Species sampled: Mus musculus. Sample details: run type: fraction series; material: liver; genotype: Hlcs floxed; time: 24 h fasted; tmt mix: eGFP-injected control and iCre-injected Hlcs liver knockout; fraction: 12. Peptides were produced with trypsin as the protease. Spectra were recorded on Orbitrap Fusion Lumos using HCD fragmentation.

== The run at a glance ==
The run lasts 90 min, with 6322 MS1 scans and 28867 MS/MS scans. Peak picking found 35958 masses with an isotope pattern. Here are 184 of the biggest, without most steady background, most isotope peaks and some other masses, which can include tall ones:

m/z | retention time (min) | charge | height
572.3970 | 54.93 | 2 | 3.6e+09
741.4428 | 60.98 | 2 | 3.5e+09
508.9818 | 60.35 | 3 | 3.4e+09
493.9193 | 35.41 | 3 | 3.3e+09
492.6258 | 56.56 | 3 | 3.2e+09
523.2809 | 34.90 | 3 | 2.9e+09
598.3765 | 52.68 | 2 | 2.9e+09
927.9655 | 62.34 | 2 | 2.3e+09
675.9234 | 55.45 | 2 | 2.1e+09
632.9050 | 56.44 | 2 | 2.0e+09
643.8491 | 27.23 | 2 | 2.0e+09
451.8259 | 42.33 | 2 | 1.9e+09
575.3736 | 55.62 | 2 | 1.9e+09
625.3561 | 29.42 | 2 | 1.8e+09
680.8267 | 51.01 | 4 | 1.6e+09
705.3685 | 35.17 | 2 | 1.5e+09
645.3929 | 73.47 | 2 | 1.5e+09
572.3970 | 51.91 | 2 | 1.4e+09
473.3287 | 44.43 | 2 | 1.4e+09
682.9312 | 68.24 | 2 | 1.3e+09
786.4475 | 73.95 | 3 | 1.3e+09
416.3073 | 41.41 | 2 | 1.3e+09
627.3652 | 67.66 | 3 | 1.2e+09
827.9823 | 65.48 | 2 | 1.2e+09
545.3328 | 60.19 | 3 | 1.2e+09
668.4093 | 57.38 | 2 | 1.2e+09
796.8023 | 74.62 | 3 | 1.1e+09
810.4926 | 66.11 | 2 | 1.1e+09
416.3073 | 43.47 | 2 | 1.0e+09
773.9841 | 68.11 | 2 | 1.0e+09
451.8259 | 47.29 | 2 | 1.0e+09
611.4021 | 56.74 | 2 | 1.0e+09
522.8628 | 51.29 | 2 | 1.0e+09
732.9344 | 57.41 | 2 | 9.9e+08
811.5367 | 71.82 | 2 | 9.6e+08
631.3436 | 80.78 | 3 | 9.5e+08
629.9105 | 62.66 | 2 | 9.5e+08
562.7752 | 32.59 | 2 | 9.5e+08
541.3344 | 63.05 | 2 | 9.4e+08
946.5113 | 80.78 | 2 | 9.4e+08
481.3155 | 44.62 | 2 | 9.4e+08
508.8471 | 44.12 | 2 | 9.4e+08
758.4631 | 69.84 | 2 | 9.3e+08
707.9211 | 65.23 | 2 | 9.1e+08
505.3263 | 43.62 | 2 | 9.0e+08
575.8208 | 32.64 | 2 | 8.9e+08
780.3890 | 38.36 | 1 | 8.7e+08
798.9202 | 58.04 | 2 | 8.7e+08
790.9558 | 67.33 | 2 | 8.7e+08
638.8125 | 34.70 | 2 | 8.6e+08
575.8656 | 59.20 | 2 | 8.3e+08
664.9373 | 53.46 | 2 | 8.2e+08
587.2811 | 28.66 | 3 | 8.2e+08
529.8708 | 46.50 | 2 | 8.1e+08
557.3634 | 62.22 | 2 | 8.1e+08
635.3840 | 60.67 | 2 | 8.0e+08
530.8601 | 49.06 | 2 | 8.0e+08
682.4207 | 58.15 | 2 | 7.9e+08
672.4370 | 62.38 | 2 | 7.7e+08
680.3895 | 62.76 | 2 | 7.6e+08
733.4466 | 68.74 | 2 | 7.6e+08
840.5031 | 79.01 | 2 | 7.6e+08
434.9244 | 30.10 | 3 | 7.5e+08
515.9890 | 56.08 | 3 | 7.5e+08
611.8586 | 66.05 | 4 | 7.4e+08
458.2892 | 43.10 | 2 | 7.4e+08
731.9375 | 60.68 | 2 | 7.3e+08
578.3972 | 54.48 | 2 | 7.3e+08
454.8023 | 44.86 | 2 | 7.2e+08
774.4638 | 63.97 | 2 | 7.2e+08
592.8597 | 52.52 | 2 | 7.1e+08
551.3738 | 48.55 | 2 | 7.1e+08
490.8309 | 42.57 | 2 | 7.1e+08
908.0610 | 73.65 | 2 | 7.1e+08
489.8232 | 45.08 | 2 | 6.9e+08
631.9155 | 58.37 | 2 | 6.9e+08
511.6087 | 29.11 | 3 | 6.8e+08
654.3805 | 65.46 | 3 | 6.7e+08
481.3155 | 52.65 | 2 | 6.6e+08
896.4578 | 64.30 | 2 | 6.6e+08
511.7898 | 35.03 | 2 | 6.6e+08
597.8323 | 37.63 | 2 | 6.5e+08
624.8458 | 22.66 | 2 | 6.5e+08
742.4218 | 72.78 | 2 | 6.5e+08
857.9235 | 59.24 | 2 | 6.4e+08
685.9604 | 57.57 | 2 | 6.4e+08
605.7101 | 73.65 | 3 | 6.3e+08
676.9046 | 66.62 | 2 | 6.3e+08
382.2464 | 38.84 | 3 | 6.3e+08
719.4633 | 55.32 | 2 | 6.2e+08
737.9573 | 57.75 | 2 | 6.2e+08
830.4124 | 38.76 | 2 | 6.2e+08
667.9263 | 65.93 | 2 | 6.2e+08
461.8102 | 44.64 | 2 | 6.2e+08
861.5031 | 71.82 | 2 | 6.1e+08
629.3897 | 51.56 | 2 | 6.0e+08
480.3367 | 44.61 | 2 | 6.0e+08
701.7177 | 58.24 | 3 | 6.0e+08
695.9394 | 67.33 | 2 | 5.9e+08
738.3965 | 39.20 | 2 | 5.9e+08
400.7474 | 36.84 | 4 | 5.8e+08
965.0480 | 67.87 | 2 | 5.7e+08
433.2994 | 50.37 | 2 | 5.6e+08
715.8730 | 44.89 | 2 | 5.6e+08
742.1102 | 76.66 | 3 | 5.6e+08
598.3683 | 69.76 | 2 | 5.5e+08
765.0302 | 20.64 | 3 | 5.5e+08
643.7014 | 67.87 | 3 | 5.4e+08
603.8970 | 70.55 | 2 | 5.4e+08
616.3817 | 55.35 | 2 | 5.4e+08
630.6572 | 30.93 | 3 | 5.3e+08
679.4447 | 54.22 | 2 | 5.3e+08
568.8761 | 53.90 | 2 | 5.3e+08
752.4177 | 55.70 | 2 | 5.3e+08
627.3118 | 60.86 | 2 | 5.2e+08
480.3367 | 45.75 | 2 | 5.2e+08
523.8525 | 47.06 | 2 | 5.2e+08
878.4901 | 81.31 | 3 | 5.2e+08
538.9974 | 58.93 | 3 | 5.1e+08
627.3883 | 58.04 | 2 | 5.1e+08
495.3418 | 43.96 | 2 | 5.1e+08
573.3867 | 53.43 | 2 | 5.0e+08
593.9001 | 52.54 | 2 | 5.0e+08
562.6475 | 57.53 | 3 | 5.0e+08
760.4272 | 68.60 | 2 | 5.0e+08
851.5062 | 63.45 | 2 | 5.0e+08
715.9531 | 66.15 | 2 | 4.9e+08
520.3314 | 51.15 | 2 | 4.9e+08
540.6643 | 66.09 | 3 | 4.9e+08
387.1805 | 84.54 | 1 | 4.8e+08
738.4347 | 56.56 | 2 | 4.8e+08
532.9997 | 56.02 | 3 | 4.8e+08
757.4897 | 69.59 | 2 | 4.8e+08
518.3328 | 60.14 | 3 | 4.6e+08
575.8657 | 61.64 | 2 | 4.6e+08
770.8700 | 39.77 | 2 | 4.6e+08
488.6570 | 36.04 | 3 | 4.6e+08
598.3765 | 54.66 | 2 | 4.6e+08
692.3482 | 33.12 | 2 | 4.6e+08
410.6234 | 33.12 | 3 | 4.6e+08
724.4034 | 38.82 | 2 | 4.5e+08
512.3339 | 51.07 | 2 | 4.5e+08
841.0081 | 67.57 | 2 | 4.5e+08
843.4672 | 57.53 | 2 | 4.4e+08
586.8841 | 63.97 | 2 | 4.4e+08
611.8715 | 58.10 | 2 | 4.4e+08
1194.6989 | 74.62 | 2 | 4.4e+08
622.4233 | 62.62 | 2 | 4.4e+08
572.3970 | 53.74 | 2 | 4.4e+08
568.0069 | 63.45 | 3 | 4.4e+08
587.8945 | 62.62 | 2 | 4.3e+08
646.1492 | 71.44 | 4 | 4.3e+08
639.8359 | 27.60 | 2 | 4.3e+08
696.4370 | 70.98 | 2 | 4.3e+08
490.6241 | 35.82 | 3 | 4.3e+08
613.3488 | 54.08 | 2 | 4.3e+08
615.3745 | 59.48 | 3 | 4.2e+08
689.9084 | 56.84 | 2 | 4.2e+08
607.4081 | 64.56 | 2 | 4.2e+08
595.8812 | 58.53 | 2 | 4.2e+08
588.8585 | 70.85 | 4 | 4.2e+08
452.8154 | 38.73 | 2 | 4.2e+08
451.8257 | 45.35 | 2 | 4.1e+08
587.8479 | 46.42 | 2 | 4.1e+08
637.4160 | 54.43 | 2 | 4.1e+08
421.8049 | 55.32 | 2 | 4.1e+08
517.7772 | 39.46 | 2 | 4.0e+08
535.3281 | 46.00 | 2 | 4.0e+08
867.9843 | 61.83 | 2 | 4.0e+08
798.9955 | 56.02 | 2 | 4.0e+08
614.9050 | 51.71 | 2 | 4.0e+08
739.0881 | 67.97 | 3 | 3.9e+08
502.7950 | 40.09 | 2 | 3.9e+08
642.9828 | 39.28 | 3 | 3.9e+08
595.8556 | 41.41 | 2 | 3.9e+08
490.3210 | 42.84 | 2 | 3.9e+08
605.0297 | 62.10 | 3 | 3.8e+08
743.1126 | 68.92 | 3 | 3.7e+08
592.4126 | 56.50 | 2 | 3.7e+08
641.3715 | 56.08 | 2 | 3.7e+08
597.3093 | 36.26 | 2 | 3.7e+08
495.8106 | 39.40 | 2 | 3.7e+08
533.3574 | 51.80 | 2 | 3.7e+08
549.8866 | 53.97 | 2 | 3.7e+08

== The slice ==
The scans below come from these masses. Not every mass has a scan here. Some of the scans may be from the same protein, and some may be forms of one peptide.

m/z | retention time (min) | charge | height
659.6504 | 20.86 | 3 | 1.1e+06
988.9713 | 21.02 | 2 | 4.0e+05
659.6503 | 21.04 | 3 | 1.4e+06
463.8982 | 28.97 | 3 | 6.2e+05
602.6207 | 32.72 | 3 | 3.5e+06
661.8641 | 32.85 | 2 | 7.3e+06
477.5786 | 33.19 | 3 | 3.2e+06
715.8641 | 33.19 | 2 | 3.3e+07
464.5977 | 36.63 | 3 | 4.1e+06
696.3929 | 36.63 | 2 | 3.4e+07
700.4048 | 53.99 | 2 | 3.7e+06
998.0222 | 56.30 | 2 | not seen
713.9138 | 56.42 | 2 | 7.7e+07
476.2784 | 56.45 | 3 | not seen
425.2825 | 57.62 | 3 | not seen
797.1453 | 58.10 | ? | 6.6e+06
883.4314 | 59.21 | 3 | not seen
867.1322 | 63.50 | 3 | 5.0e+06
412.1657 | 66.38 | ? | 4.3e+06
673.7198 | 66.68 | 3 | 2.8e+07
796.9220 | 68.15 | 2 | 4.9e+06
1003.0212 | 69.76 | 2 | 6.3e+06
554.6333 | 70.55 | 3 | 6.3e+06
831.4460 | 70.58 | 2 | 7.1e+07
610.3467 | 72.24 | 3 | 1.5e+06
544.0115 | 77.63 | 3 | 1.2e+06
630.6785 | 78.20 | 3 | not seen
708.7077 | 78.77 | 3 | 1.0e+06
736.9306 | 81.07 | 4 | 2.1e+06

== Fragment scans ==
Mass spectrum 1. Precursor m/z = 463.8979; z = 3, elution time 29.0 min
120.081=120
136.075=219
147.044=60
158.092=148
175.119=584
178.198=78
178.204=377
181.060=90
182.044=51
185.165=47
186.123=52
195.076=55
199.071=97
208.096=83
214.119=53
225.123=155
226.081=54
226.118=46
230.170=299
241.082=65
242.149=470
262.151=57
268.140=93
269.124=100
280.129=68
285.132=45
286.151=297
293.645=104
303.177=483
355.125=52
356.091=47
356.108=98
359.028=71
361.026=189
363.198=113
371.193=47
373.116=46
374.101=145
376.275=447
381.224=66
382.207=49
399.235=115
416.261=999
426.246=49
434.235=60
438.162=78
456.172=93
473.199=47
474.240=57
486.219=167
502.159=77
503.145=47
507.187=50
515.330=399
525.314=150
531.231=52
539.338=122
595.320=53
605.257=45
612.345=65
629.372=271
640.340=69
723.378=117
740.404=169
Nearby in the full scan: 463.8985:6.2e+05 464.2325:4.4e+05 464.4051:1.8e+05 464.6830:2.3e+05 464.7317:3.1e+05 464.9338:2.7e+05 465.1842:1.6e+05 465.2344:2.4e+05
Peak identities: 175.119 [y1 +R], 303.177 [y2 +Q], 416.261 [y3 +L], 515.330 [y4 +V], 629.372 [y5 +N], 242.149 [b2 +LQ], 371.193 [b3 +E], 486.219 [b4 +D], 158.092 [y1-17], 286.151 [y2-17], 399.235 [y3-17], 612.345 [y5-17], 740.404 [y6-17], 225.123 [b2-17], 186.123 [int NV-28], 214.119 [int NV]
Best match: LQEDM[Oxidation]QNVLQR
Estimated probability: 99%
Other candidates: -
From: Acyl-CoA-binding domain-containing protein 5 (Acbd5, Q5XG73)

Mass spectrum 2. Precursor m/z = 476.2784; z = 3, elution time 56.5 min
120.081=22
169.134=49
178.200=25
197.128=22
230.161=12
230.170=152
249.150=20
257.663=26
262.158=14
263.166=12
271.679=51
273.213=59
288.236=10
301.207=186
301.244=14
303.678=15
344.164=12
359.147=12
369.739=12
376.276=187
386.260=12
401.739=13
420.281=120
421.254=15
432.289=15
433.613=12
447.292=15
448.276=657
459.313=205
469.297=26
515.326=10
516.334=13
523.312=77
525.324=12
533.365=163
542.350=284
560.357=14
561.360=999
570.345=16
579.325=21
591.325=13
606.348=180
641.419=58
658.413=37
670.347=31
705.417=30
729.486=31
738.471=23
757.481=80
Peak identities: 376.276 [y1 +K[TMT6plex]], 523.312 [y2 +M[Oxidation]], 262.158 [y2(2+)], 670.347 [y3 +M[Oxidation]], 301.207 [b1 +[TMT6plex]-A], 448.276 [b2 +F], 561.360 [b3 +L], 658.413 [b4 +P], 757.481 [b5 +V], 459.313 [y2-64], 230.161 [y2-64(2+)], 606.348 [y3-64], 705.417 [y4-64], 273.213 [a1], 420.281 [a2], 533.365 [a3], 729.486 [a5], 169.134 [int PV-28], 197.128 [int PV], 344.164 [int PVM[Oxidation]], 120.081 [Imm-F], 230.170 [tag ion]
Best match: [TMT6plex]-AFLPVM[Oxidation]M[Oxidation]K[TMT6plex]
Estimated probability: 99%
Other candidates: -
From: Estradiol 17-beta-dehydrogenase 11 (Hsd17b11, Q9EQ06)

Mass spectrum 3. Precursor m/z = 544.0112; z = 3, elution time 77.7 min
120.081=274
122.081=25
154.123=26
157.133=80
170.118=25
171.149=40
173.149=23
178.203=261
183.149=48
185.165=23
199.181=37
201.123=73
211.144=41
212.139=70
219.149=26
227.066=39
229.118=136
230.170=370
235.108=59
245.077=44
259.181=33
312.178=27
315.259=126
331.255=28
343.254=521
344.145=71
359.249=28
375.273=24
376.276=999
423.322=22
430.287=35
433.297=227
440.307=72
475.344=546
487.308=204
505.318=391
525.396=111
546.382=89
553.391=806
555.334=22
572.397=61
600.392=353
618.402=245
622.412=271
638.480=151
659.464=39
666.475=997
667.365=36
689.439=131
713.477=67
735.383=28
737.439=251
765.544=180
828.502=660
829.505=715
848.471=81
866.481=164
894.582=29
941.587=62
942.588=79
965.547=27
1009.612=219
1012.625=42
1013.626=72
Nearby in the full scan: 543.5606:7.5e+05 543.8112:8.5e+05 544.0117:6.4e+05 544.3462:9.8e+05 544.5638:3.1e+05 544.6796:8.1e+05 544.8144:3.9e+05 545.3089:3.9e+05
Peak identities: 376.276 [y1 +K[TMT6plex]], 505.318 [y2 +E], 618.402 [y3 +L], 689.439 [y4 +A], 343.254 [b1 +[TMT6plex]-L], 430.287 [b2 +S], 487.308 [b3 +G], 600.392 [b4 +L], 713.477 [b5 +L], 828.502 [b6 +D], 941.587 [b7 +L], 1012.625 [b8 +A], 359.249 [y1-17], 315.259 [a1], 572.397 [a4], 230.170 [tag ion]
Best match: [TMT6plex]-LSGLLDLALEK[TMT6plex]
Estimated probability: 90%
Other candidates: [TMT6plex]-VTGLLDLALEK[TMT6plex] (confidence 10%)
More than one sequence is compatible with the scan.
From: Alpha-amylase 1 (Amy1, P00687)

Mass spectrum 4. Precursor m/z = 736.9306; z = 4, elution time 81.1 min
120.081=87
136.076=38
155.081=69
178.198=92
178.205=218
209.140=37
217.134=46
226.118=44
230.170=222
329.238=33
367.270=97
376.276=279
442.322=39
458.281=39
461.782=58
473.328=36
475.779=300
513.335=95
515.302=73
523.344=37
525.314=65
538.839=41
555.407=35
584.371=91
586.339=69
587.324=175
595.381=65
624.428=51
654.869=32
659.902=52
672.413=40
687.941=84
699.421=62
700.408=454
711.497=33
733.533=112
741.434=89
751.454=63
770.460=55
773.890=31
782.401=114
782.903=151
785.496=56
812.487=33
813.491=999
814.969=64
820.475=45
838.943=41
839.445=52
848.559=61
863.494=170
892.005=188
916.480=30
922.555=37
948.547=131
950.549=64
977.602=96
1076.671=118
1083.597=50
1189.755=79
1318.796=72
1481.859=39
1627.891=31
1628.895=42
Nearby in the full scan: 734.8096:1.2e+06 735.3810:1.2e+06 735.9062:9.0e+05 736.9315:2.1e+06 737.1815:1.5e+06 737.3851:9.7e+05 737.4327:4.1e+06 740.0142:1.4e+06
Peak identities: 376.276 [y1 +K[TMT6plex]], 733.533 [y2 +K[TMT6plex]], 367.270 [y2(2+)], 848.559 [y3 +D], 977.602 [y4 +E], 1076.671 [y5 +V], 538.839 [y5(2+)], 1189.755 [y6 +I], 595.381 [y6(2+)], 1318.796 [y7 +E], 659.902 [y7(2+)], 1481.859 [y8 +Y], 741.434 [y8(2+)], 814.969 [y9(2+) +F], 863.494 [y10(2+) +P], 892.005 [y11(2+) +G], 948.547 [y12(2+) +I], 654.869 [y18(4+)], 329.238 [b1 +[TMT6plex]-V], 458.281 [b2 +E], 587.324 [b3 +E], 700.408 [b4 +L], 813.491 [b5 +L], 950.549 [b6 +H], 475.779 [b6(2+)], 525.314 [b7(2+) +V], 672.413 [a4], 785.496 [a5], 922.555 [a6], 155.081 [int GP], 120.081 [Imm-F], 136.076 [Imm-Y], 230.170 [tag ion]
Best match: [TMT6plex]-VEELLHVIGPFYEIVEDK[TMT6plex]K[TMT6plex]
Estimated probability: 99%
Other candidates: -
From: Acyl-CoA-binding domain-containing protein 5 (Acbd5, Q5XG73)

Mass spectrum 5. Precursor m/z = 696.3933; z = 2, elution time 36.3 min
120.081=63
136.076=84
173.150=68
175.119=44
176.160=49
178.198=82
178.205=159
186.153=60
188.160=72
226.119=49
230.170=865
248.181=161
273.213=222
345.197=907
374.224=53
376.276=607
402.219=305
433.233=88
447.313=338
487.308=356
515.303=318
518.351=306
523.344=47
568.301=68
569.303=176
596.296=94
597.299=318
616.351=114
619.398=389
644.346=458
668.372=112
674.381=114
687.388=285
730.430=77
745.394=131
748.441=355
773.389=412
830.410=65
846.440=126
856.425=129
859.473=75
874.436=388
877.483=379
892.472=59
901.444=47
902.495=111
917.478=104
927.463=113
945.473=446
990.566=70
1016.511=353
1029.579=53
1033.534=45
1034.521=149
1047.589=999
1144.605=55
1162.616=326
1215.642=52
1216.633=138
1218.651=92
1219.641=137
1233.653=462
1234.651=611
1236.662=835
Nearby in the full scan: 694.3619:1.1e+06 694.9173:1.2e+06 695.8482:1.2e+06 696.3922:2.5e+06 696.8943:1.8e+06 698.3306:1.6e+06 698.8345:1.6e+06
Peak identities: 376.276 [y1 +K[TMT6plex]], 447.313 [y2 +A], 518.351 [y3 +A], 619.398 [y4 +T], 748.441 [y5 +E], 877.483 [y6 +E], 990.566 [y7 +I], 1047.589 [y8 +G], 345.197 [b1 +[TMT6plex]-N[Deamidated]], 402.219 [b2 +G], 515.303 [b3 +I], 644.346 [b4 +E], 773.389 [b5 +E], 874.436 [b6 +T], 945.473 [b7 +A], 1016.511 [b8 +A], 730.430 [y5-18], 859.473 [y6-18], 1029.579 [y8-18], 856.425 [b6-18], 927.463 [b7-18], 374.224 [a2], 487.308 [a3], 616.351 [a4], 745.394 [a5], 846.440 [a6], 917.478 [a7], 687.388 [precursor-18(2+)], 230.170 [tag ion]
Best match: [TMT6plex]-N[Deamidated]GIEETAAK[TMT6plex]
Estimated probability: 99%
Other candidates: -
From: Estradiol 17-beta-dehydrogenase 11 (Hsd17b11, Q9EQ06)

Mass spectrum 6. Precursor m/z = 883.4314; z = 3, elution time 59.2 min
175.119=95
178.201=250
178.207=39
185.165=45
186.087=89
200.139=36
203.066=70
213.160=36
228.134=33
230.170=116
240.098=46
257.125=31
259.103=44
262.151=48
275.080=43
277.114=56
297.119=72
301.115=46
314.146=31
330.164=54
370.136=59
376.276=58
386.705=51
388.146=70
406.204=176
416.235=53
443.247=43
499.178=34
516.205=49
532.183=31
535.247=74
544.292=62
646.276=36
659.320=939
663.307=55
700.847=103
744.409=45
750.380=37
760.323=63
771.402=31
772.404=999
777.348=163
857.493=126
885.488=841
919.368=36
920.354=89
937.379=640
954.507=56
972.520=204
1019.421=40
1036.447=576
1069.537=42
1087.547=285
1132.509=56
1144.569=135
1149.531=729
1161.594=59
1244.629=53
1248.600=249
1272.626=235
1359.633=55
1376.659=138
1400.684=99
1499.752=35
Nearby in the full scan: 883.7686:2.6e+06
Peak identities: 175.119 [y1 +R], 262.151 [y2 +S], 406.204 [y4 +GS], 535.247 [y5 +E], 663.307 [y6 +Q], 777.348 [y7 +N], 937.379 [y8 +C[Carbamidomethyl]], 1036.447 [y9 +V], 1149.531 [y10 +L], 1248.600 [y11 +V], 1376.659 [y12 +Q], 416.235 [b2 +[TMT6plex]-GE], 544.292 [b3 +Q], 659.320 [b4 +D], 772.404 [b5 +L], 885.488 [b6 +I], 972.520 [b7 +S], 1087.547 [b8 +N[Deamidated]], 1144.569 [b9 +G], 1272.626 [b10 +Q], 1400.684 [b11 +Q], 1499.752 [b12 +V], 646.276 [y6-17], 760.323 [y7-17], 919.368 [y8-18], 920.354 [y8-17], 1019.421 [y9-17], 1132.509 [y10-17], 1359.633 [y12-17], 954.507 [b7-18], 1069.537 [b8-18], 744.409 [a5], 857.493 [a6], 1244.629 [a10], 185.165 [int VL-28], 186.087 [int GQ], 200.139 [int QV-28], 203.066 [int SN[Deamidated]], 213.160 [int VL], 228.134 [int QV], 257.125 [int QQ], 275.080 [int C[Carbamidomethyl]N], 301.115 [int N[Deamidated]GQ], 314.146 [int GQQ], 388.146 [int SN[Deamidated]GQ], 532.183 [int C[Carbamidomethyl]NQE], 230.170 [tag ion]
Best match: [TMT6plex]-GEQDLISN[Deamidated]GQQVLVC[Carbamidomethyl]NQEGSSR
Estimated probability: 99%
Other candidates: -
From: ATP-dependent (S)-NAD(P)H-hydrate dehydratase (Naxd, Q9CZ42)

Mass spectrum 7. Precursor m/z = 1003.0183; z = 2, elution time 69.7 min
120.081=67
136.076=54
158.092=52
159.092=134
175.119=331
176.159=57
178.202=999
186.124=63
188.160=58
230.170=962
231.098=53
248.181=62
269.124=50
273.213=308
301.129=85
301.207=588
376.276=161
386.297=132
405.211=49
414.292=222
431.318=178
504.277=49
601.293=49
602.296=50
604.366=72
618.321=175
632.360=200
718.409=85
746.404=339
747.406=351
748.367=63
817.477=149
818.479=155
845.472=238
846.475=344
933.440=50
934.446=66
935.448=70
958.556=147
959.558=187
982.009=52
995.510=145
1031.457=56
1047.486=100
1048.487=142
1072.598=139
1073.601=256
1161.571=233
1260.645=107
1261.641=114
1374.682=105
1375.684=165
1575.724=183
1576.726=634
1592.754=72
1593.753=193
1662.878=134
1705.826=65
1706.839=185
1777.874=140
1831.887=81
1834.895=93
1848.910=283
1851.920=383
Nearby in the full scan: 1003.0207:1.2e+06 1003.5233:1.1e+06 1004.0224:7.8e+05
Peak identities: 175.119 [y1 +R], 405.211 [y3 +TE], 504.277 [y4 +V], 618.321 [y5 +N], 933.440 [y7 +WE], 1047.486 [y8 +N], 301.207 [b1 +[TMT6plex]-A], 414.292 [b2 +I], 632.360 [b3 +W[Dioxidation]], 746.404 [b4 +N], 845.472 [b5 +V], 958.556 [b6 +I], 1072.598 [b7 +N], 158.092 [y1-17], 601.293 [y5-17], 273.213 [a1], 386.297 [a2], 604.366 [a3], 718.409 [a4], 817.477 [a5], 159.092 [Imm-W], 230.170 [tag ion], 818.479 [a5 iso1]
Best match: [TMT6plex]-AIW[Dioxidation]NVINWENVTER
Estimated probability: 90%
Other candidates: -
From: Superoxide dismutase [Mn], mitochondrial (Sod2, P09671)

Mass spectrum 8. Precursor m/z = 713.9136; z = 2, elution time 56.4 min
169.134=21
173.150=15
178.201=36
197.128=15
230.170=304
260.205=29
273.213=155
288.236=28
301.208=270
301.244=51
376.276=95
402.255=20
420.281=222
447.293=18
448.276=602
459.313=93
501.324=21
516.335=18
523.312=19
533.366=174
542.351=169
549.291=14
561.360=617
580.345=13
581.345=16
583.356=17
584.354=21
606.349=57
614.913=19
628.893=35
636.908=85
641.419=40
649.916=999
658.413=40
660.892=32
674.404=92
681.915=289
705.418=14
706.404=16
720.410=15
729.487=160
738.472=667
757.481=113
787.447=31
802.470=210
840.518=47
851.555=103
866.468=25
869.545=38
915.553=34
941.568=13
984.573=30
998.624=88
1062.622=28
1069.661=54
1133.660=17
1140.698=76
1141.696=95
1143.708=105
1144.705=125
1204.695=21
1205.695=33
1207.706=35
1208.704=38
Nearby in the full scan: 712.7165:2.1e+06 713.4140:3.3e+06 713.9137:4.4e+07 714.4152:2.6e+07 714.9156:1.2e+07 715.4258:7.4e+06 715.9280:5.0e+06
Same neutral mass as scan 2, in a different charge state and at about the same time. Recurring here: scan 2's b1, b2, b3, b4, b5, y1 and y2.
Peak identities: 376.276 [y1 +K[TMT6plex]], 523.312 [y2 +M[Oxidation]], 866.468 [y5 +PVM[Oxidation]], 301.208 [b1 +[TMT6plex]-A], 448.276 [b2 +F], 561.360 [b3 +L], 658.413 [b4 +P], 757.481 [b5 +V], 459.313 [y2-64], 606.349 [y3-64], 705.418 [y4-64], 802.470 [y5-64], 915.553 [y6-64], 1062.622 [y7-64], 840.518 [b6-64], 273.213 [a1], 420.281 [a2], 533.366 [a3], 729.487 [a5], 681.915 [precursor-64(2+)], 230.170 [tag ion]
Best match: [TMT6plex]-AFLPVM[Oxidation]M[Oxidation]K[TMT6plex]
Estimated probability: 99%
Other candidates: -
From: Estradiol 17-beta-dehydrogenase 11 (Hsd17b11, Q9EQ06)

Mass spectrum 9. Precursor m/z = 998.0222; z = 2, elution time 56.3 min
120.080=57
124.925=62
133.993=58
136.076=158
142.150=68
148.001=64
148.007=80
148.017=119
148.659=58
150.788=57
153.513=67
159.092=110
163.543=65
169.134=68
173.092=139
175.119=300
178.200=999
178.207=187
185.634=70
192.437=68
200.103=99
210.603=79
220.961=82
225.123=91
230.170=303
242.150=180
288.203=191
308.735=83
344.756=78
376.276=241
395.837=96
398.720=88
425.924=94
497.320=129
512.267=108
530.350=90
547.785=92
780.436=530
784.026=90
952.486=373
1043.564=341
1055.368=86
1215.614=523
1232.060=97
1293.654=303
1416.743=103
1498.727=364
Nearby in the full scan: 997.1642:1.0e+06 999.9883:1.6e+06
Peak identities: 175.119 [y1 +R], 288.203 [y2 +I], 1043.564 [y9], 1215.614 [y11 +GD], 1498.727 [y14 +PAD], 242.150 [b2 +LQ], 497.320 [b4 +VR], 780.436 [b7 +PAD], 952.486 [b9 +GD], 512.267 [b10(2+) +A], 547.785 [b11(2+) +A], 1293.654 [b13 +AQ], 225.123 [b2-17], 200.103 [int AQ], 159.092 [Imm-W]
Best match: LQVRPADGDAAAQWVEIR
Estimated probability: 99%
Other candidates: -
From: D-aminoacyl-tRNA deacylase 2 (Dtd2, Q8BHA3)

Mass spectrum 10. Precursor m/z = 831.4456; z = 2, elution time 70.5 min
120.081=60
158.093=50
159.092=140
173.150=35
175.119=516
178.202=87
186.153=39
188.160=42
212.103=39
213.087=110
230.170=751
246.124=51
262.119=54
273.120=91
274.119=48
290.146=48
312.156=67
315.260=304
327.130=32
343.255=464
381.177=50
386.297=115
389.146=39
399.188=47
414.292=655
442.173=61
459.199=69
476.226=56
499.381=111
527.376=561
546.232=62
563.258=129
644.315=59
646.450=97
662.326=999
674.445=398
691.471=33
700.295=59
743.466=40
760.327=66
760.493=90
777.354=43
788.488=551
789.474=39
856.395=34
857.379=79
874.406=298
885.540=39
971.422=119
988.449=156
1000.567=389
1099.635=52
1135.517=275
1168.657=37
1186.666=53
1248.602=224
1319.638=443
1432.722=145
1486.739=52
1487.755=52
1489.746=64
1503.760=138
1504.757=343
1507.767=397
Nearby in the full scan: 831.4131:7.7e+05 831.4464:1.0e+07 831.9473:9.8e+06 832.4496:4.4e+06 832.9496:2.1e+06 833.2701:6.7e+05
Peak identities: 175.119 [y1 +R], 290.146 [y2 +D], 476.226 [y3 +W], 563.258 [y4 +S], 662.326 [y5 +V], 777.354 [y6 +D], 874.406 [y7 +P], 988.449 [y8 +N], 1135.517 [y9 +F], 1248.602 [y10 +L], 1319.638 [y11 +A], 343.255 [b1 +[TMT6plex]-L], 414.292 [b2 +A], 527.376 [b3 +L], 674.445 [b4 +F], 788.488 [b5 +N], 885.540 [b6 +P], 1000.567 [b7 +D], 1099.635 [b8 +V], 1186.666 [b9 +S], 158.093 [y1-17], 273.120 [y2-17], 459.199 [y3-17], 546.232 [y4-17], 644.315 [y5-18], 760.327 [y6-17], 856.395 [y7-18], 857.379 [y7-17], 971.422 [y8-17], 1168.657 [b9-18], 315.260 [a1], 386.297 [a2], 499.381 [a3], 646.450 [a4], 760.493 [a5], 212.103 [int NP], 213.087 [int PD], 246.124 [int SW-28], 262.119 [int FN], 274.119 [int SW], 312.156 [int PDV], 327.130 [int NPD], 389.146 [int SWD], 399.188 [int PDVS], 700.295 [int PDVSWD], 120.081 [Imm-F], 159.092 [Imm-W], 230.170 [tag ion]
Best match: [TMT6plex]-LALFNPDVSWDR
Estimated probability: 99%
Other candidates: -
From: Cytochrome c oxidase subunit NDUFA4 (Ndufa4, Q62425)

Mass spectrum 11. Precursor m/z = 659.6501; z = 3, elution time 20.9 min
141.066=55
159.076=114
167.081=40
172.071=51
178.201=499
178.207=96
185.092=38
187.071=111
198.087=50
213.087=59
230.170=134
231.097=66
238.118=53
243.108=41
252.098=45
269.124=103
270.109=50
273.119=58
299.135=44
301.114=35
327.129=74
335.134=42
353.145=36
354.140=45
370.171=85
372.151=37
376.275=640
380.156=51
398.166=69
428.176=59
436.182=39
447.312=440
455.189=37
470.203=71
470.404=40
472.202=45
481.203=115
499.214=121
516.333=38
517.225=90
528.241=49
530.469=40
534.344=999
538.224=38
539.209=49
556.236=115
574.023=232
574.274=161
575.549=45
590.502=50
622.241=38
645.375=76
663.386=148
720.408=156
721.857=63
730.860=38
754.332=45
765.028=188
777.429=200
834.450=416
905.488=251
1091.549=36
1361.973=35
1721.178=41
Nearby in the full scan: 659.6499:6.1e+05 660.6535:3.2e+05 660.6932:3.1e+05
Peak identities: 376.275 [y1 +K[TMT6plex]], 447.312 [y2 +A], 534.344 [y3 +S], 663.386 [y4 +E], 720.408 [y5 +G], 777.429 [y6 +G], 834.450 [y7 +G], 905.488 [y8 +A], 1091.549 [y10 +GE], 730.860 [y14(2+)], 517.225 [b6], 516.333 [y3-18], 645.375 [y4-18], 721.857 [y14-18(2+)], 269.124 [b4-18], 398.166 [b5-18], 499.214 [b6-18], 754.332 [b9-18], 141.066 [int GT-18], 159.076 [int GT], 167.081 [int PS-18], 172.071 [int NG], 185.092 [int PS], 187.071 [int GE], 213.087 [int TE-18], 231.097 [int TE], 243.108 [int ANG], 273.119 [int SAN], 301.114 [int NGE], 370.171 [int PSAN], 372.151 [int ANGE], 556.236 [int PSANGE], 230.170 [tag ion]
Best match: AGGTETPSANGEAGGGESAK[TMT6plex]
Estimated probability: 99%
Other candidates: -
From: DnaJ homolog subfamily B member 12 (Dnajb12, Q9QYI4)

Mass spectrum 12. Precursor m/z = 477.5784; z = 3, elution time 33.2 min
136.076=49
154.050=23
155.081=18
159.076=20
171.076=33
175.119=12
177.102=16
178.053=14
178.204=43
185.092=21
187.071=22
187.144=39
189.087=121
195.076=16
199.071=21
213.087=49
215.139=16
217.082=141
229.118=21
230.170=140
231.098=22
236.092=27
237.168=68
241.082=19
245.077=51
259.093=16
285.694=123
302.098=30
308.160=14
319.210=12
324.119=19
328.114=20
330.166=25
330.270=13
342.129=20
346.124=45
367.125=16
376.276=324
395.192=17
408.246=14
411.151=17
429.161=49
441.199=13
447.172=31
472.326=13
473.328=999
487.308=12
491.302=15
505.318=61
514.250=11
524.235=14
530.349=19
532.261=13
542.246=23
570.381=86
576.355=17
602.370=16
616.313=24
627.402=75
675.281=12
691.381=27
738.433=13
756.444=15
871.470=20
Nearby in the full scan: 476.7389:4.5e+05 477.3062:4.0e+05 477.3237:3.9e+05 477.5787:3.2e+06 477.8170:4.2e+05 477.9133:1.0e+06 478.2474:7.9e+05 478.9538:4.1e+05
Peak identities: 376.276 [y1 +K[TMT6plex]], 473.328 [y2 +P], 237.168 [y2(2+)], 570.381 [y3 +P], 285.694 [y3(2+)], 627.402 [y4 +G], 756.444 [y5 +E], 871.470 [y6 +D], 217.082 [b2 +SE], 346.124 [b3 +E], 447.172 [b4 +T], 675.281 [b6 +LD], 738.433 [y5-18], 199.071 [b2-18], 328.114 [b3-18], 429.161 [b4-18], 542.246 [b5-18], 189.087 [a2], 155.081 [int GP], 159.076 [int EG-28], 187.071 [int EG], 187.144 [int TL-28], 213.087 [int ET-18], 215.139 [int TL], 229.118 [int LD], 231.098 [int ET], 241.082 [int EE-18], 245.077 [int DE], 259.093 [int EE], 302.098 [int DEG], 330.166 [int TLD], 230.170 [tag ion]
Best match: SEETLDEGPPK[TMT6plex]
Estimated probability: 99%
Other candidates: -
From: Peptidyl-prolyl cis-trans isomerase FKBP3 (Fkbp3, Q62446)

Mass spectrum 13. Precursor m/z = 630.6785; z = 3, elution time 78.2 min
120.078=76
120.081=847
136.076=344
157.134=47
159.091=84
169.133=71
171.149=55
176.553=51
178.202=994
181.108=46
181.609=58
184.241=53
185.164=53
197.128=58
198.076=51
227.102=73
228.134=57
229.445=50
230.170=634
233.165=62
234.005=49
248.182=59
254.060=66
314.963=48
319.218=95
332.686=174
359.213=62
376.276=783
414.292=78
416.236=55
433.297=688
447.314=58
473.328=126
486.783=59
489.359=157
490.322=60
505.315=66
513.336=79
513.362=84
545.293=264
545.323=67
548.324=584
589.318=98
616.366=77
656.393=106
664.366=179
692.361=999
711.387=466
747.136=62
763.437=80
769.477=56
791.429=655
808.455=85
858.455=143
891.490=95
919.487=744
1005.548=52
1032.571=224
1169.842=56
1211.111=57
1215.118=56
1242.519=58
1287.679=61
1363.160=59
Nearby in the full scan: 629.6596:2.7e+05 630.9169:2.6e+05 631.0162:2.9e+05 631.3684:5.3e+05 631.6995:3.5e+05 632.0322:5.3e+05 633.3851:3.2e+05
Peak identities: 376.276 [y1 +K[TMT6plex]], 433.297 [y2 +G], 548.324 [y3 +N[Deamidated]], 711.387 [y4 +Y], 858.455 [y5 +F], 359.213 [b1 +[TMT6plex]-E], 545.293 [b2 +W], 692.361 [b3 +F], 791.429 [b4 +V], 919.487 [b5 +Q], 1032.571 [b6 +L], 664.366 [a3], 763.437 [a4], 891.490 [a5], 228.134 [int VQ], 120.081 [Imm-F], 136.076 [Imm-Y], 159.091 [Imm-W], 230.170 [tag ion]
Best match: [TMT6plex]-EWFVQLFYN[Deamidated]GK[TMT6plex]
Estimated probability: 99%
Other candidates: -
From: Lysophosphatidic acid phosphatase type 6 (Acp6, Q8BP40)

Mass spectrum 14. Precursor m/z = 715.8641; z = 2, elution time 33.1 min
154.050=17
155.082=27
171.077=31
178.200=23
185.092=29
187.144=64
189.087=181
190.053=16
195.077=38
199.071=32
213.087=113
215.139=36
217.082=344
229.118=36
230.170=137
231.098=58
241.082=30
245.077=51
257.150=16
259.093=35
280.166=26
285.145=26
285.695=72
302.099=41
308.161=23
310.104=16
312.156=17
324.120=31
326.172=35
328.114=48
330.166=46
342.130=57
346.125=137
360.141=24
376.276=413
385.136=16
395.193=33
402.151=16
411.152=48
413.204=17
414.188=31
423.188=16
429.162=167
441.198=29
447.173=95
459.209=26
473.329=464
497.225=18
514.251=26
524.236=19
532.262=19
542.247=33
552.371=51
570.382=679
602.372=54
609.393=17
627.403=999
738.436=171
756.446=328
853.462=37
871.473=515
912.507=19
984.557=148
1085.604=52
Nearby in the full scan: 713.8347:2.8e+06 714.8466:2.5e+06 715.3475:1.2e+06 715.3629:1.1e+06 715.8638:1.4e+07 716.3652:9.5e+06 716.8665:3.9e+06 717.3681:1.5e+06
The same neutral mass as scan 12, at another charge and at about the same time. Recurring here: scan 12's b3, b4, y1, y2, y3, y4, y5 and y6.
Peak identities: 376.276 [y1 +K[TMT6plex]], 473.329 [y2 +P], 570.382 [y3 +P], 627.403 [y4 +G], 756.446 [y5 +E], 871.473 [y6 +D], 984.557 [y7 +L], 1085.604 [y8 +T], 217.082 [b2 +SE], 346.125 [b3 +E], 447.173 [b4 +T], 552.371 [y3-18], 609.393 [y4-18], 738.436 [y5-18], 853.462 [y6-18], 199.071 [b2-18], 328.114 [b3-18], 429.162 [b4-18], 542.247 [b5-18], 189.087 [a2], 155.082 [int GP], 187.144 [int TL-28], 213.087 [int ET-18], 215.139 [int TL], 229.118 [int LD], 231.098 [int ET], 241.082 [int EE-18], 245.077 [int DE], 259.093 [int EE], 302.099 [int DEG], 312.156 [int TLD-18], 330.166 [int TLD], 342.130 [int EET-18], 360.141 [int EET], 459.209 [int ETLD], 230.170 [tag ion]
Best match: SEETLDEGPPK[TMT6plex]
Estimated probability: 99%
Other candidates: -
From: Peptidyl-prolyl cis-trans isomerase FKBP3 (Fkbp3, Q62446)

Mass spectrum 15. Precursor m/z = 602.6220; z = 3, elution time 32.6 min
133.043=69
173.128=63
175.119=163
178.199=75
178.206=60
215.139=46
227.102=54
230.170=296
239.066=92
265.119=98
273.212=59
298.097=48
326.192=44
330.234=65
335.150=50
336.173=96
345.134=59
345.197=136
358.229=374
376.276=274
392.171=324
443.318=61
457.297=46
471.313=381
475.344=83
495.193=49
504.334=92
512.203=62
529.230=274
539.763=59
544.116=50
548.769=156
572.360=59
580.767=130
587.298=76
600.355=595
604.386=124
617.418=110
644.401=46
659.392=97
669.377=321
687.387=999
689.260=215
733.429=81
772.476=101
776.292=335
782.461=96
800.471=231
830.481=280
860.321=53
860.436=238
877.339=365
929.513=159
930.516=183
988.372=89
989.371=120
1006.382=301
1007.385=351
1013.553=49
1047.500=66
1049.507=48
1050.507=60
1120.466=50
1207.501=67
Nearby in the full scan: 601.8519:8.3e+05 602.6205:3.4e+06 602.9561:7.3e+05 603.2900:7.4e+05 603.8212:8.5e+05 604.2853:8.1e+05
Peak identities: 175.119 [y1 +R], 335.150 [y2 +C[Carbamidomethyl]], 392.171 [y3 +G], 529.230 [y4 +H], 265.119 [y4(2+)], 689.260 [y5 +C[Carbamidomethyl]], 345.134 [y5(2+)], 776.292 [y6 +S], 877.339 [y7 +T], 1006.382 [y8 +E], 358.229 [b1 +[TMT6plex]-Q], 471.313 [b2 +I], 600.355 [b3 +E], 687.387 [b4 +S], 800.471 [b5 +I], 929.513 [b6 +E], 512.203 [y4-17], 860.321 [y7-17], 988.372 [y8-18], 669.377 [b4-18], 782.461 [b5-18], 330.234 [a1], 443.318 [a2], 572.360 [a3], 659.392 [a4], 772.476 [a5], 298.097 [int C[Carbamidomethyl]H], 133.043 [Imm-C(cam)], 230.170 [tag ion], 930.516 [b6 iso1], 1007.385 [y8 iso1]
Best match: [TMT6plex]-QIESIETSC[Carbamidomethyl]HGC[Carbamidomethyl]R
Estimated probability: 99%
Other candidates: -
From: E3 ubiquitin-protein ligase RNF114 (Rnf114, Q9ET26)

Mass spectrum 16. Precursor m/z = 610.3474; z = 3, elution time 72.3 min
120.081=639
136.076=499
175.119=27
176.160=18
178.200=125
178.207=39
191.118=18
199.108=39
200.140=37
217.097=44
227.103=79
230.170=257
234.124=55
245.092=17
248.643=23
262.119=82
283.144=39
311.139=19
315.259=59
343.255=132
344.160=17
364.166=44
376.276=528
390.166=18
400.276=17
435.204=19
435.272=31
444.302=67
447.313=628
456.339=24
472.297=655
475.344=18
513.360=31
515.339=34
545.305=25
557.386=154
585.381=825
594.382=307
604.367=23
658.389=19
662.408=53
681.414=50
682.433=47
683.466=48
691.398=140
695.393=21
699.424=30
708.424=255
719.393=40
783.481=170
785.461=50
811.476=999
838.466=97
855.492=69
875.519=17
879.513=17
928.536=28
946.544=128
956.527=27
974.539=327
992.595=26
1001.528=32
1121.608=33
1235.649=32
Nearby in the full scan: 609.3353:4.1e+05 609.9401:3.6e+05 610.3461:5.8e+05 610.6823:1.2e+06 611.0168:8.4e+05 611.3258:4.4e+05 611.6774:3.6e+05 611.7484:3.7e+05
Peak identities: 376.276 [y1 +K[TMT6plex]], 447.313 [y2 +A], 594.382 [y3 +F], 708.424 [y4 +N], 855.492 [y5 +F], 343.255 [b1 +[TMT6plex]-I], 472.297 [b2 +E], 585.381 [b3 +I], 682.433 [b4 +P], 811.476 [b5 +E], 974.539 [b6 +Y], 1121.608 [b7 +F], 1235.649 [b8 +N], 691.398 [y4-17], 838.466 [y5-17], 1001.528 [y6-17], 956.527 [b6-18], 315.259 [a1], 444.302 [a2], 557.386 [a3], 783.481 [a5], 946.544 [a6], 199.108 [int PE-28], 227.103 [int PE], 234.124 [int FN-28], 262.119 [int FN], 283.144 [int YF-28], 311.139 [int YF], 390.166 [int PEY], 120.081 [Imm-F], 136.076 [Imm-Y], 230.170 [tag ion]
Best match: [TMT6plex]-IEIPEYFNFAK[TMT6plex]
Estimated probability: 99%
Other candidates: -
From: Acyl-coenzyme A synthetase ACSM3, mitochondrial (Acsm3, Q3UNX5)

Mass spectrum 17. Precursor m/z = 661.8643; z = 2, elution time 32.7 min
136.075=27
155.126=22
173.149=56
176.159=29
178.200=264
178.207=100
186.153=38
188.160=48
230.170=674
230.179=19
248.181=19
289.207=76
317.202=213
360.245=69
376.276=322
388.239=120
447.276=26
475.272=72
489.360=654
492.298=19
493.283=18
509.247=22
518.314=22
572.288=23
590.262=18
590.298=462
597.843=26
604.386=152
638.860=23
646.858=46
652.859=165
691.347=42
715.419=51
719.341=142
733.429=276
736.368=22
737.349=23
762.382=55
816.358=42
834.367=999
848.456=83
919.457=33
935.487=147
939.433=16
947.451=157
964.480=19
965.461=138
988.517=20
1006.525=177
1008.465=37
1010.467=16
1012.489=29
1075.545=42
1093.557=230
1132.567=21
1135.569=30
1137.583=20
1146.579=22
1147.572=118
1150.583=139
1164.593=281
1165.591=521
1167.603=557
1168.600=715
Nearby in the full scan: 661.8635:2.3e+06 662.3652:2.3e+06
Peak identities: 376.276 [y1 +K[TMT6plex]], 489.360 [y2 +L], 604.386 [y3 +D], 733.429 [y4 +E], 848.456 [y5 +D], 935.487 [y6 +S], 1006.525 [y7 +A], 317.202 [b1 +[TMT6plex]-S], 388.239 [b2 +A], 475.272 [b3 +S], 590.298 [b4 +D], 719.341 [b5 +E], 834.367 [b6 +D], 947.451 [b7 +L], 715.419 [y4-18], 988.517 [y7-18], 572.288 [b4-18], 816.358 [b6-18], 289.207 [a1], 360.245 [a2], 447.276 [a3], 691.347 [a5], 919.457 [a7], 652.859 [precursor-18(2+)], 230.170 [tag ion]
Best match: [TMT6plex]-SASDEDLK[TMT6plex]
Estimated probability: 99%
Other candidates: -
From: DnaJ homolog subfamily B member 12 (Dnajb12, Q9QYI4)

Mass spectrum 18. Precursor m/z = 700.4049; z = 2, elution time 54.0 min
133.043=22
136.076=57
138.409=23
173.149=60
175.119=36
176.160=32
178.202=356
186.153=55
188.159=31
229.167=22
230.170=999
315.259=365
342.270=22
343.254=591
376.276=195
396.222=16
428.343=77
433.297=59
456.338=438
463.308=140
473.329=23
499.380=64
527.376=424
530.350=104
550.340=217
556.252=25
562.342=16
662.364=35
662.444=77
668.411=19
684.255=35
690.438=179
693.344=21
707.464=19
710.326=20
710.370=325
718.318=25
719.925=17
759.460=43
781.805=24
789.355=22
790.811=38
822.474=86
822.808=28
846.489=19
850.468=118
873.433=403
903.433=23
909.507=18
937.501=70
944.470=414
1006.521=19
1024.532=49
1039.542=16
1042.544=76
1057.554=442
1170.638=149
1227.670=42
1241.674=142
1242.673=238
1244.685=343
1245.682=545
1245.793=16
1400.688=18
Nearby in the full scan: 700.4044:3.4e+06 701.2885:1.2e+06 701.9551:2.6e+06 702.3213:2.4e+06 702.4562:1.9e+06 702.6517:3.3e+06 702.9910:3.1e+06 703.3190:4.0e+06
Peak identities: 376.276 [y1 +K[TMT6plex]], 463.308 [y2 +S], 550.340 [y3 +S], 710.370 [y4 +C[Carbamidomethyl]], 873.433 [y5 +Y], 944.470 [y6 +A], 1057.554 [y7 +L], 343.254 [b1 +[TMT6plex]-L], 456.338 [b2 +L], 527.376 [b3 +A], 690.438 [b4 +Y], 850.468 [b5 +C[Carbamidomethyl]], 937.501 [b6 +S], 1024.532 [b7 +S], 693.344 [y4-17], 1039.542 [y7-18], 1006.521 [b7-18], 315.259 [a1], 428.343 [a2], 499.380 [a3], 662.444 [a4], 822.474 [a5], 909.507 [a6], 133.043 [Imm-C(cam)], 136.076 [Imm-Y], 230.170 [tag ion]
Best match: [TMT6plex]-LLAYC[Carbamidomethyl]SSK[TMT6plex]
Estimated probability: 99%
Other candidates: -
From: Estradiol 17-beta-dehydrogenase 11 (Hsd17b11, Q9EQ06)

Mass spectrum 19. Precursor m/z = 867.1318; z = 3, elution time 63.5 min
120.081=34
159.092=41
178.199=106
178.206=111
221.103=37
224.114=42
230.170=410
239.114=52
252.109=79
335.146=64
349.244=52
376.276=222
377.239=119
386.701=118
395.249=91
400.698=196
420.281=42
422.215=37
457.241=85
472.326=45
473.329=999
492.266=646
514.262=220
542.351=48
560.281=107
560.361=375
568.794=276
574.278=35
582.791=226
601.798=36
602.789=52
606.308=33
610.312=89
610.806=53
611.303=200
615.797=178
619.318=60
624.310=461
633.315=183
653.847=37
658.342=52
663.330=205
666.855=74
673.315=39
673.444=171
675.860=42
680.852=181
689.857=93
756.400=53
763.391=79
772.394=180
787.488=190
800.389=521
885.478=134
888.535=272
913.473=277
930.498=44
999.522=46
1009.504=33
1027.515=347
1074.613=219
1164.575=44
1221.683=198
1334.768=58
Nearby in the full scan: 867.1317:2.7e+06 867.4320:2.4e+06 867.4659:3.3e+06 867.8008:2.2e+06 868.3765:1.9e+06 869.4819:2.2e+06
Peak identities: 376.276 [y1 +K[TMT6plex]], 473.329 [y2 +P], 560.361 [y3 +S], 673.444 [y4 +L], 787.488 [y5 +N], 888.535 [y6 +T], 1074.613 [y7 +W], 1221.683 [y8 +F], 1334.768 [y9 +I], 377.239 [b1 +[TMT6plex]-F], 492.266 [b2 +N[Deamidated]], 606.308 [b4 +GG], 663.330 [b5 +G], 800.389 [b6 +H], 400.698 [b6(2+)], 913.473 [b7 +I], 457.241 [b7(2+)], 1027.515 [b8 +N], 514.262 [b8(2+)], 1164.575 [b9 +H], 582.791 [b9(2+)], 633.315 [b10(2+) +T], 689.857 [b11(2+) +I], 763.391 [b12(2+) +F], 542.351 [y3-18], 1009.504 [b8-18], 574.278 [b9-17(2+)], 624.310 [b10-18(2+)], 680.852 [b11-18(2+)], 349.244 [a1], 772.394 [a6], 885.478 [a7], 999.522 [a8], 221.103 [int HT-18], 224.114 [int NH-28], 239.114 [int HT], 252.109 [int NH], 422.215 [int GHIN], 120.081 [Imm-F], 159.092 [Imm-W], 230.170 [tag ion]
Best match: [TMT6plex]-FN[Deamidated]GGGHINHTIFWTNLSPK[TMT6plex]
Estimated probability: 99%
Other candidates: -
From: Superoxide dismutase [Mn], mitochondrial (Sod2, P09671)

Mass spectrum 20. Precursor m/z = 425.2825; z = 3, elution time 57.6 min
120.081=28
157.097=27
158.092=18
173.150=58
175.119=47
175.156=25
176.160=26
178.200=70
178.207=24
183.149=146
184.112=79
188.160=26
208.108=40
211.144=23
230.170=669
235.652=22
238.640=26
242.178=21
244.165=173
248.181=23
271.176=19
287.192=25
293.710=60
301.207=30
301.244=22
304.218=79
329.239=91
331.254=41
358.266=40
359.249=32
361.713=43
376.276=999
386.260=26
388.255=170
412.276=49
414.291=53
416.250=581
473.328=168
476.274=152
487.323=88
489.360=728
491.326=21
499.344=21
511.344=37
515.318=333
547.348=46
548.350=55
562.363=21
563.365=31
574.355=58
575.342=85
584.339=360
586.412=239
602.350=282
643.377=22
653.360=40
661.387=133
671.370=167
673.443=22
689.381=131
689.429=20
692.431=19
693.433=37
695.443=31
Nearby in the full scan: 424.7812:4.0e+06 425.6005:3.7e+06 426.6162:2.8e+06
Peak identities: 376.276 [y1 +K[TMT6plex]], 473.328 [y2 +P], 586.412 [y3 +L], 293.710 [y3(2+)], 329.239 [b1 +[TMT6plex]-V], 476.274 [b2 +M[Oxidation]], 575.342 [b3 +V], 358.266 [y1-18], 359.249 [y1-17], 412.276 [b2-64], 511.344 [b3-64], 301.244 [a1], 547.348 [a3], 230.170 [tag ion]
Best match: [TMT6plex]-VM[Oxidation]VILPK[TMT6plex]
Estimated probability: 99%
Other candidates: -
From: Acyl-coenzyme A synthetase ACSM3, mitochondrial (Acsm3, Q3UNX5)

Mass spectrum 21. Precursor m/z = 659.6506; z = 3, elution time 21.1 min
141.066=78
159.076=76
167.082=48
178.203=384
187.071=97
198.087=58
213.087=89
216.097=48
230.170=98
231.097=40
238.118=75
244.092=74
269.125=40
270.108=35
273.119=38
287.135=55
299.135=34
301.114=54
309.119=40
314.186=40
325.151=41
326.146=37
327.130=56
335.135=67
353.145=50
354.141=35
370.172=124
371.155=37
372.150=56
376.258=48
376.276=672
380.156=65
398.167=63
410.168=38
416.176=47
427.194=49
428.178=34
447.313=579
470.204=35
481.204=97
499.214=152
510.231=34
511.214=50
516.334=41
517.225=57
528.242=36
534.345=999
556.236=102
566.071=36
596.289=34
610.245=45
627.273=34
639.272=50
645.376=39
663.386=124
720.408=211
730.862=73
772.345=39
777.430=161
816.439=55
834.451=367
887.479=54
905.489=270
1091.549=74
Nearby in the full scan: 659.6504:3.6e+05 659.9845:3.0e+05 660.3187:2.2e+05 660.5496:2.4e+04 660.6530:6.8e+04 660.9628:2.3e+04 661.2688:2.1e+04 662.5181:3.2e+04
The same precursor as scan 11 and at about the same time. Shared peaks include scan 11's y3, y4, y5, y6, y7, y8, y10 and y14(2+).
Peak identities: 376.276 [y1 +K[TMT6plex]], 447.313 [y2 +A], 534.345 [y3 +S], 663.386 [y4 +E], 720.408 [y5 +G], 777.430 [y6 +G], 834.451 [y7 +G], 905.489 [y8 +A], 1091.549 [y10 +GE], 730.862 [y14(2+)], 287.135 [b4], 416.176 [b5 +E], 517.225 [b6 +T], 772.345 [b9 +PSA], 516.334 [y3-18], 645.376 [y4-18], 816.439 [y7-18], 887.479 [y8-18], 269.125 [b4-18], 398.167 [b5-18], 499.214 [b6-18], 141.066 [int GT-18], 159.076 [int GT], 187.071 [int GE], 198.087 [int GGT-18], 213.087 [int TE-18], 216.097 [int GGT], 231.097 [int TE], 244.092 [int GGE], 273.119 [int SAN], 301.114 [int NGE], 370.172 [int PSAN], 372.150 [int ANGE], 427.194 [int PSANG], 556.236 [int PSANGE], 230.170 [tag ion]
Best match: AGGTETPSANGEAGGGESAK[TMT6plex]
Estimated probability: 99%
Other candidates: -
From: DnaJ homolog subfamily B member 12 (Dnajb12, Q9QYI4)

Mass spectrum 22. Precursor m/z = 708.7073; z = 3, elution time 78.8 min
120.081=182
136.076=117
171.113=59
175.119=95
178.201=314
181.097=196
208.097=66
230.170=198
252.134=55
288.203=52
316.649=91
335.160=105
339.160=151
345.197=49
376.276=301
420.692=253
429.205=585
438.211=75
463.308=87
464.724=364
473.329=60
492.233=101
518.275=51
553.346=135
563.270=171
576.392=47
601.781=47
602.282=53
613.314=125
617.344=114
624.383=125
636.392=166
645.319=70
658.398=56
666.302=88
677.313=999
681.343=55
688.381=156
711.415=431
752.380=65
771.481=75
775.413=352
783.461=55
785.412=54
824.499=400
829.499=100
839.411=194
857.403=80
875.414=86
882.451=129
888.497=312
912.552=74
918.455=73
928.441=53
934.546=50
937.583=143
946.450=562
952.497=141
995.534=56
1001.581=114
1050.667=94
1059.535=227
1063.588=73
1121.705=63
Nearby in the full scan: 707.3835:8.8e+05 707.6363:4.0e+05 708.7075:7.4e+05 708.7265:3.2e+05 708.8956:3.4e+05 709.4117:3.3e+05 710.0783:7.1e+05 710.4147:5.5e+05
Peak identities: 175.119 [y1 +R], 288.203 [y2 +L], 681.343 [y5 +VMM[Dioxidation]], 752.380 [y6 +A], 839.411 [y7 +S], 952.497 [y8 +L], 345.197 [b1 +[TMT6plex]-D], 492.233 [b2 +M[Oxidation]], 563.270 [b3 +A], 677.313 [b4 +N], 875.414 [b6 +PT], 946.450 [b7 +A], 1059.535 [b8 +L], 613.314 [b4-64], 857.403 [b6-18], 882.451 [b7-64], 928.441 [b7-18], 995.534 [b8-64], 918.455 [a7], 230.170 [tag ion]
Best match: [TMT6plex]-DM[Oxidation]ANPTALLLSAVMM[Dioxidation]LR
Estimated probability: 55%
Other candidates: [TMT6plex]-DM[Oxidation]ANPTALLLSAVM[Dioxidation]MLR (confidence 35%)
Localization is not certain.
From: Isocitrate dehydrogenase [NAD] subunit alpha, mitochondrial (Idh3a, Q9D6R2)

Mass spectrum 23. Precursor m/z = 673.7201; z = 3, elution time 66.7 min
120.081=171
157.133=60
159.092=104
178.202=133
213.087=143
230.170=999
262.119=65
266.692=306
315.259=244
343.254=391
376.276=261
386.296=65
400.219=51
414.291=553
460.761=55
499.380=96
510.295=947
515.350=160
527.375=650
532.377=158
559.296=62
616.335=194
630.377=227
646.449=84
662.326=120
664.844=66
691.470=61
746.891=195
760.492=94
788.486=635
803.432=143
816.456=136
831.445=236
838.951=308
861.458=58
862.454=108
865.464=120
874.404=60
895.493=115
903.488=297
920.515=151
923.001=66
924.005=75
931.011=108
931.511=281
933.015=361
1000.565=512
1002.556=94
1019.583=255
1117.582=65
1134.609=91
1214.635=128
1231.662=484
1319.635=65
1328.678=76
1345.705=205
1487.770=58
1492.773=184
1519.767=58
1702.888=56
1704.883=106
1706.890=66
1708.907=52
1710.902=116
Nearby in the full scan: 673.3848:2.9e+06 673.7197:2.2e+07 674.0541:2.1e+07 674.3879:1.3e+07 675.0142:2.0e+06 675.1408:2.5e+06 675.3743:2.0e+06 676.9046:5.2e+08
Against scan 10, this peptide measures about 357.26 Da heavier. The peaks in common include that scan's b1, b2, b3, b5 and b7. Moved by the same mass: scan 10's y1 to 532.377 (y2 here), y4 to 920.515 (y5 here), y5 to 1019.583 (y6 here), y6 to 1134.609 (y7 here), y7 to 1231.662 (y8 here).
Peak identities: 376.276 [y1 +K[TMT6plex]], 532.377 [y2 +R], 266.692 [y2(2+)], 920.515 [y5 +SWD], 460.761 [y5(2+)], 1019.583 [y6 +V], 510.295 [y6(2+)], 1134.609 [y7 +D], 1231.662 [y8 +P], 616.335 [y8(2+)], 1345.705 [y9 +N], 1492.773 [y10 +F], 746.891 [y10(2+)], 803.432 [y11(2+) +L], 838.951 [y12(2+) +A], 343.254 [b1 +[TMT6plex]-L], 414.291 [b2 +A], 527.375 [b3 +L], 788.486 [b5 +FN], 1000.565 [b7 +PD], 1487.770 [b11], 515.350 [y2-17], 630.377 [y3-17], 816.456 [y4-17], 903.488 [y5-17], 1002.556 [y6-17], 1117.582 [y7-17], 559.296 [y7-17(2+)], 1214.635 [y8-17], 1328.678 [y9-17], 664.844 [y9-17(2+)], 315.259 [a1], 386.296 [a2], 499.380 [a3], 760.492 [a5], 213.087 [int PD], 262.119 [int FN], 120.081 [Imm-F], 159.092 [Imm-W], 230.170 [tag ion]
Best match: [TMT6plex]-LALFNPDVSWDRK[TMT6plex]
Estimated probability: 99%
Other candidates: -
From: Cytochrome c oxidase subunit NDUFA4 (Ndufa4, Q62425)

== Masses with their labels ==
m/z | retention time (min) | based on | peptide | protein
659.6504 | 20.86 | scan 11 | AGGTETPSANGEAGGGESAK[TMT6plex] | Dnajb12
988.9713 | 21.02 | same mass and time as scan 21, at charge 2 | AGGTETPSANGEAGGGESAK[TMT6plex] | Dnajb12
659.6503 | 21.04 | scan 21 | AGGTETPSANGEAGGGESAK[TMT6plex] | Dnajb12
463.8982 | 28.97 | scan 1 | LQEDM[Oxidation]QNVLQR | Acbd5
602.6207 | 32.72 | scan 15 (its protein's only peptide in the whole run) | [TMT6plex]-QIESIETSC[Carbamidomethyl]HGC[Carbamidomethyl]R | Rnf114 (rests on one peptide)
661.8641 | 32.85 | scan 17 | [TMT6plex]-SASDEDLK[TMT6plex] | Dnajb12
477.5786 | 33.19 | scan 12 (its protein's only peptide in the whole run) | SEETLDEGPPK[TMT6plex] | Fkbp3 (rests on one peptide)
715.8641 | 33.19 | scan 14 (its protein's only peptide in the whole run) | SEETLDEGPPK[TMT6plex] | Fkbp3 (rests on one peptide)
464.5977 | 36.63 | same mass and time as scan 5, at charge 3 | [TMT6plex]-N[Deamidated]GIEETAAK[TMT6plex] | Hsd17b11
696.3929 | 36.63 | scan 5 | [TMT6plex]-N[Deamidated]GIEETAAK[TMT6plex] | Hsd17b11
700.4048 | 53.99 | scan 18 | [TMT6plex]-LLAYC[Carbamidomethyl]SSK[TMT6plex] | Hsd17b11
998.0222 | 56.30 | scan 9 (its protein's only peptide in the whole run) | LQVRPADGDAAAQWVEIR | Dtd2 (rests on one peptide)
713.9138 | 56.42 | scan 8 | [TMT6plex]-AFLPVM[Oxidation]M[Oxidation]K[TMT6plex] | Hsd17b11
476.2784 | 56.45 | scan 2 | [TMT6plex]-AFLPVM[Oxidation]M[Oxidation]K[TMT6plex] | Hsd17b11
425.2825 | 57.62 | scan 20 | [TMT6plex]-VM[Oxidation]VILPK[TMT6plex] | Acsm3
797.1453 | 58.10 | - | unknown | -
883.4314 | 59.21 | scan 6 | [TMT6plex]-GEQDLISN[Deamidated]GQQVLVC[Carbamidomethyl]NQEGSSR | Naxd
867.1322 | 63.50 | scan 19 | [TMT6plex]-FN[Deamidated]GGGHINHTIFWTNLSPK[TMT6plex] | Sod2
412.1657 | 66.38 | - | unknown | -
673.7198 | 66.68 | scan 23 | [TMT6plex]-LALFNPDVSWDRK[TMT6plex] | Ndufa4
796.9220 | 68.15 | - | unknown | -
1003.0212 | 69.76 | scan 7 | [TMT6plex]-AIW[Dioxidation]NVINWENVTER | Sod2
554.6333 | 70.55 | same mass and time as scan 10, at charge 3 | [TMT6plex]-LALFNPDVSWDR | Ndufa4
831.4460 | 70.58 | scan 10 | [TMT6plex]-LALFNPDVSWDR | Ndufa4
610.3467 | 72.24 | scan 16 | [TMT6plex]-IEIPEYFNFAK[TMT6plex] | Acsm3
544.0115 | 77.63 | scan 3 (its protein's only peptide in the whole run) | [TMT6plex]-LSGLLDLALEK[TMT6plex] | Amy1 (rests on one peptide)
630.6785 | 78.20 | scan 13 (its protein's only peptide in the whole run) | [TMT6plex]-EWFVQLFYN[Deamidated]GK[TMT6plex] | Acp6 (rests on one peptide)
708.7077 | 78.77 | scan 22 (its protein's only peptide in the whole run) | [TMT6plex]-DM[Oxidation]ANPTALLLSAVMM[Dioxidation]LR (site uncertain) | Idh3a (rests on one peptide)
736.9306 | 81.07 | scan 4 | [TMT6plex]-VEELLHVIGPFYEIVEDK[TMT6plex]K[TMT6plex] | Acbd5

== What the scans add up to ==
- Scans 1 and 4: 2 peptides of Acyl-CoA-binding domain-containing protein 5 (Acbd5, Q5XG73). These scans cover residues 137-155 and 433-443 of its 508 residues.
- Scans 2, 5, 8 and 18: 3 peptides of Estradiol 17-beta-dehydrogenase 11 (Hsd17b11, Q9EQ06). These scans cover residues 71-79, 154-161 and 182-189 of its 298 residues.
- Scans 7 and 19: 2 peptides of Superoxide dismutase [Mn], mitochondrial (Sod2, P09671). These scans cover residues 90-108 and 203-216 of its 222 residues.
- Scans 10 and 23: 2 peptides of Cytochrome c oxidase subunit NDUFA4 (Ndufa4, Q62425). These scans cover residues 36-48 of its 82 residues.
- Scans 11, 17 and 21: 2 peptides of DnaJ homolog subfamily B member 12 (Dnajb12, Q9QYI4). These scans cover residues 74-93 and 121-128 of its 376 residues.
- Scans 16 and 20: 2 peptides of Acyl-coenzyme A synthetase ACSM3, mitochondrial (Acsm3, Q3UNX5). These scans cover residues 46-56 and 117-123 of its 580 residues.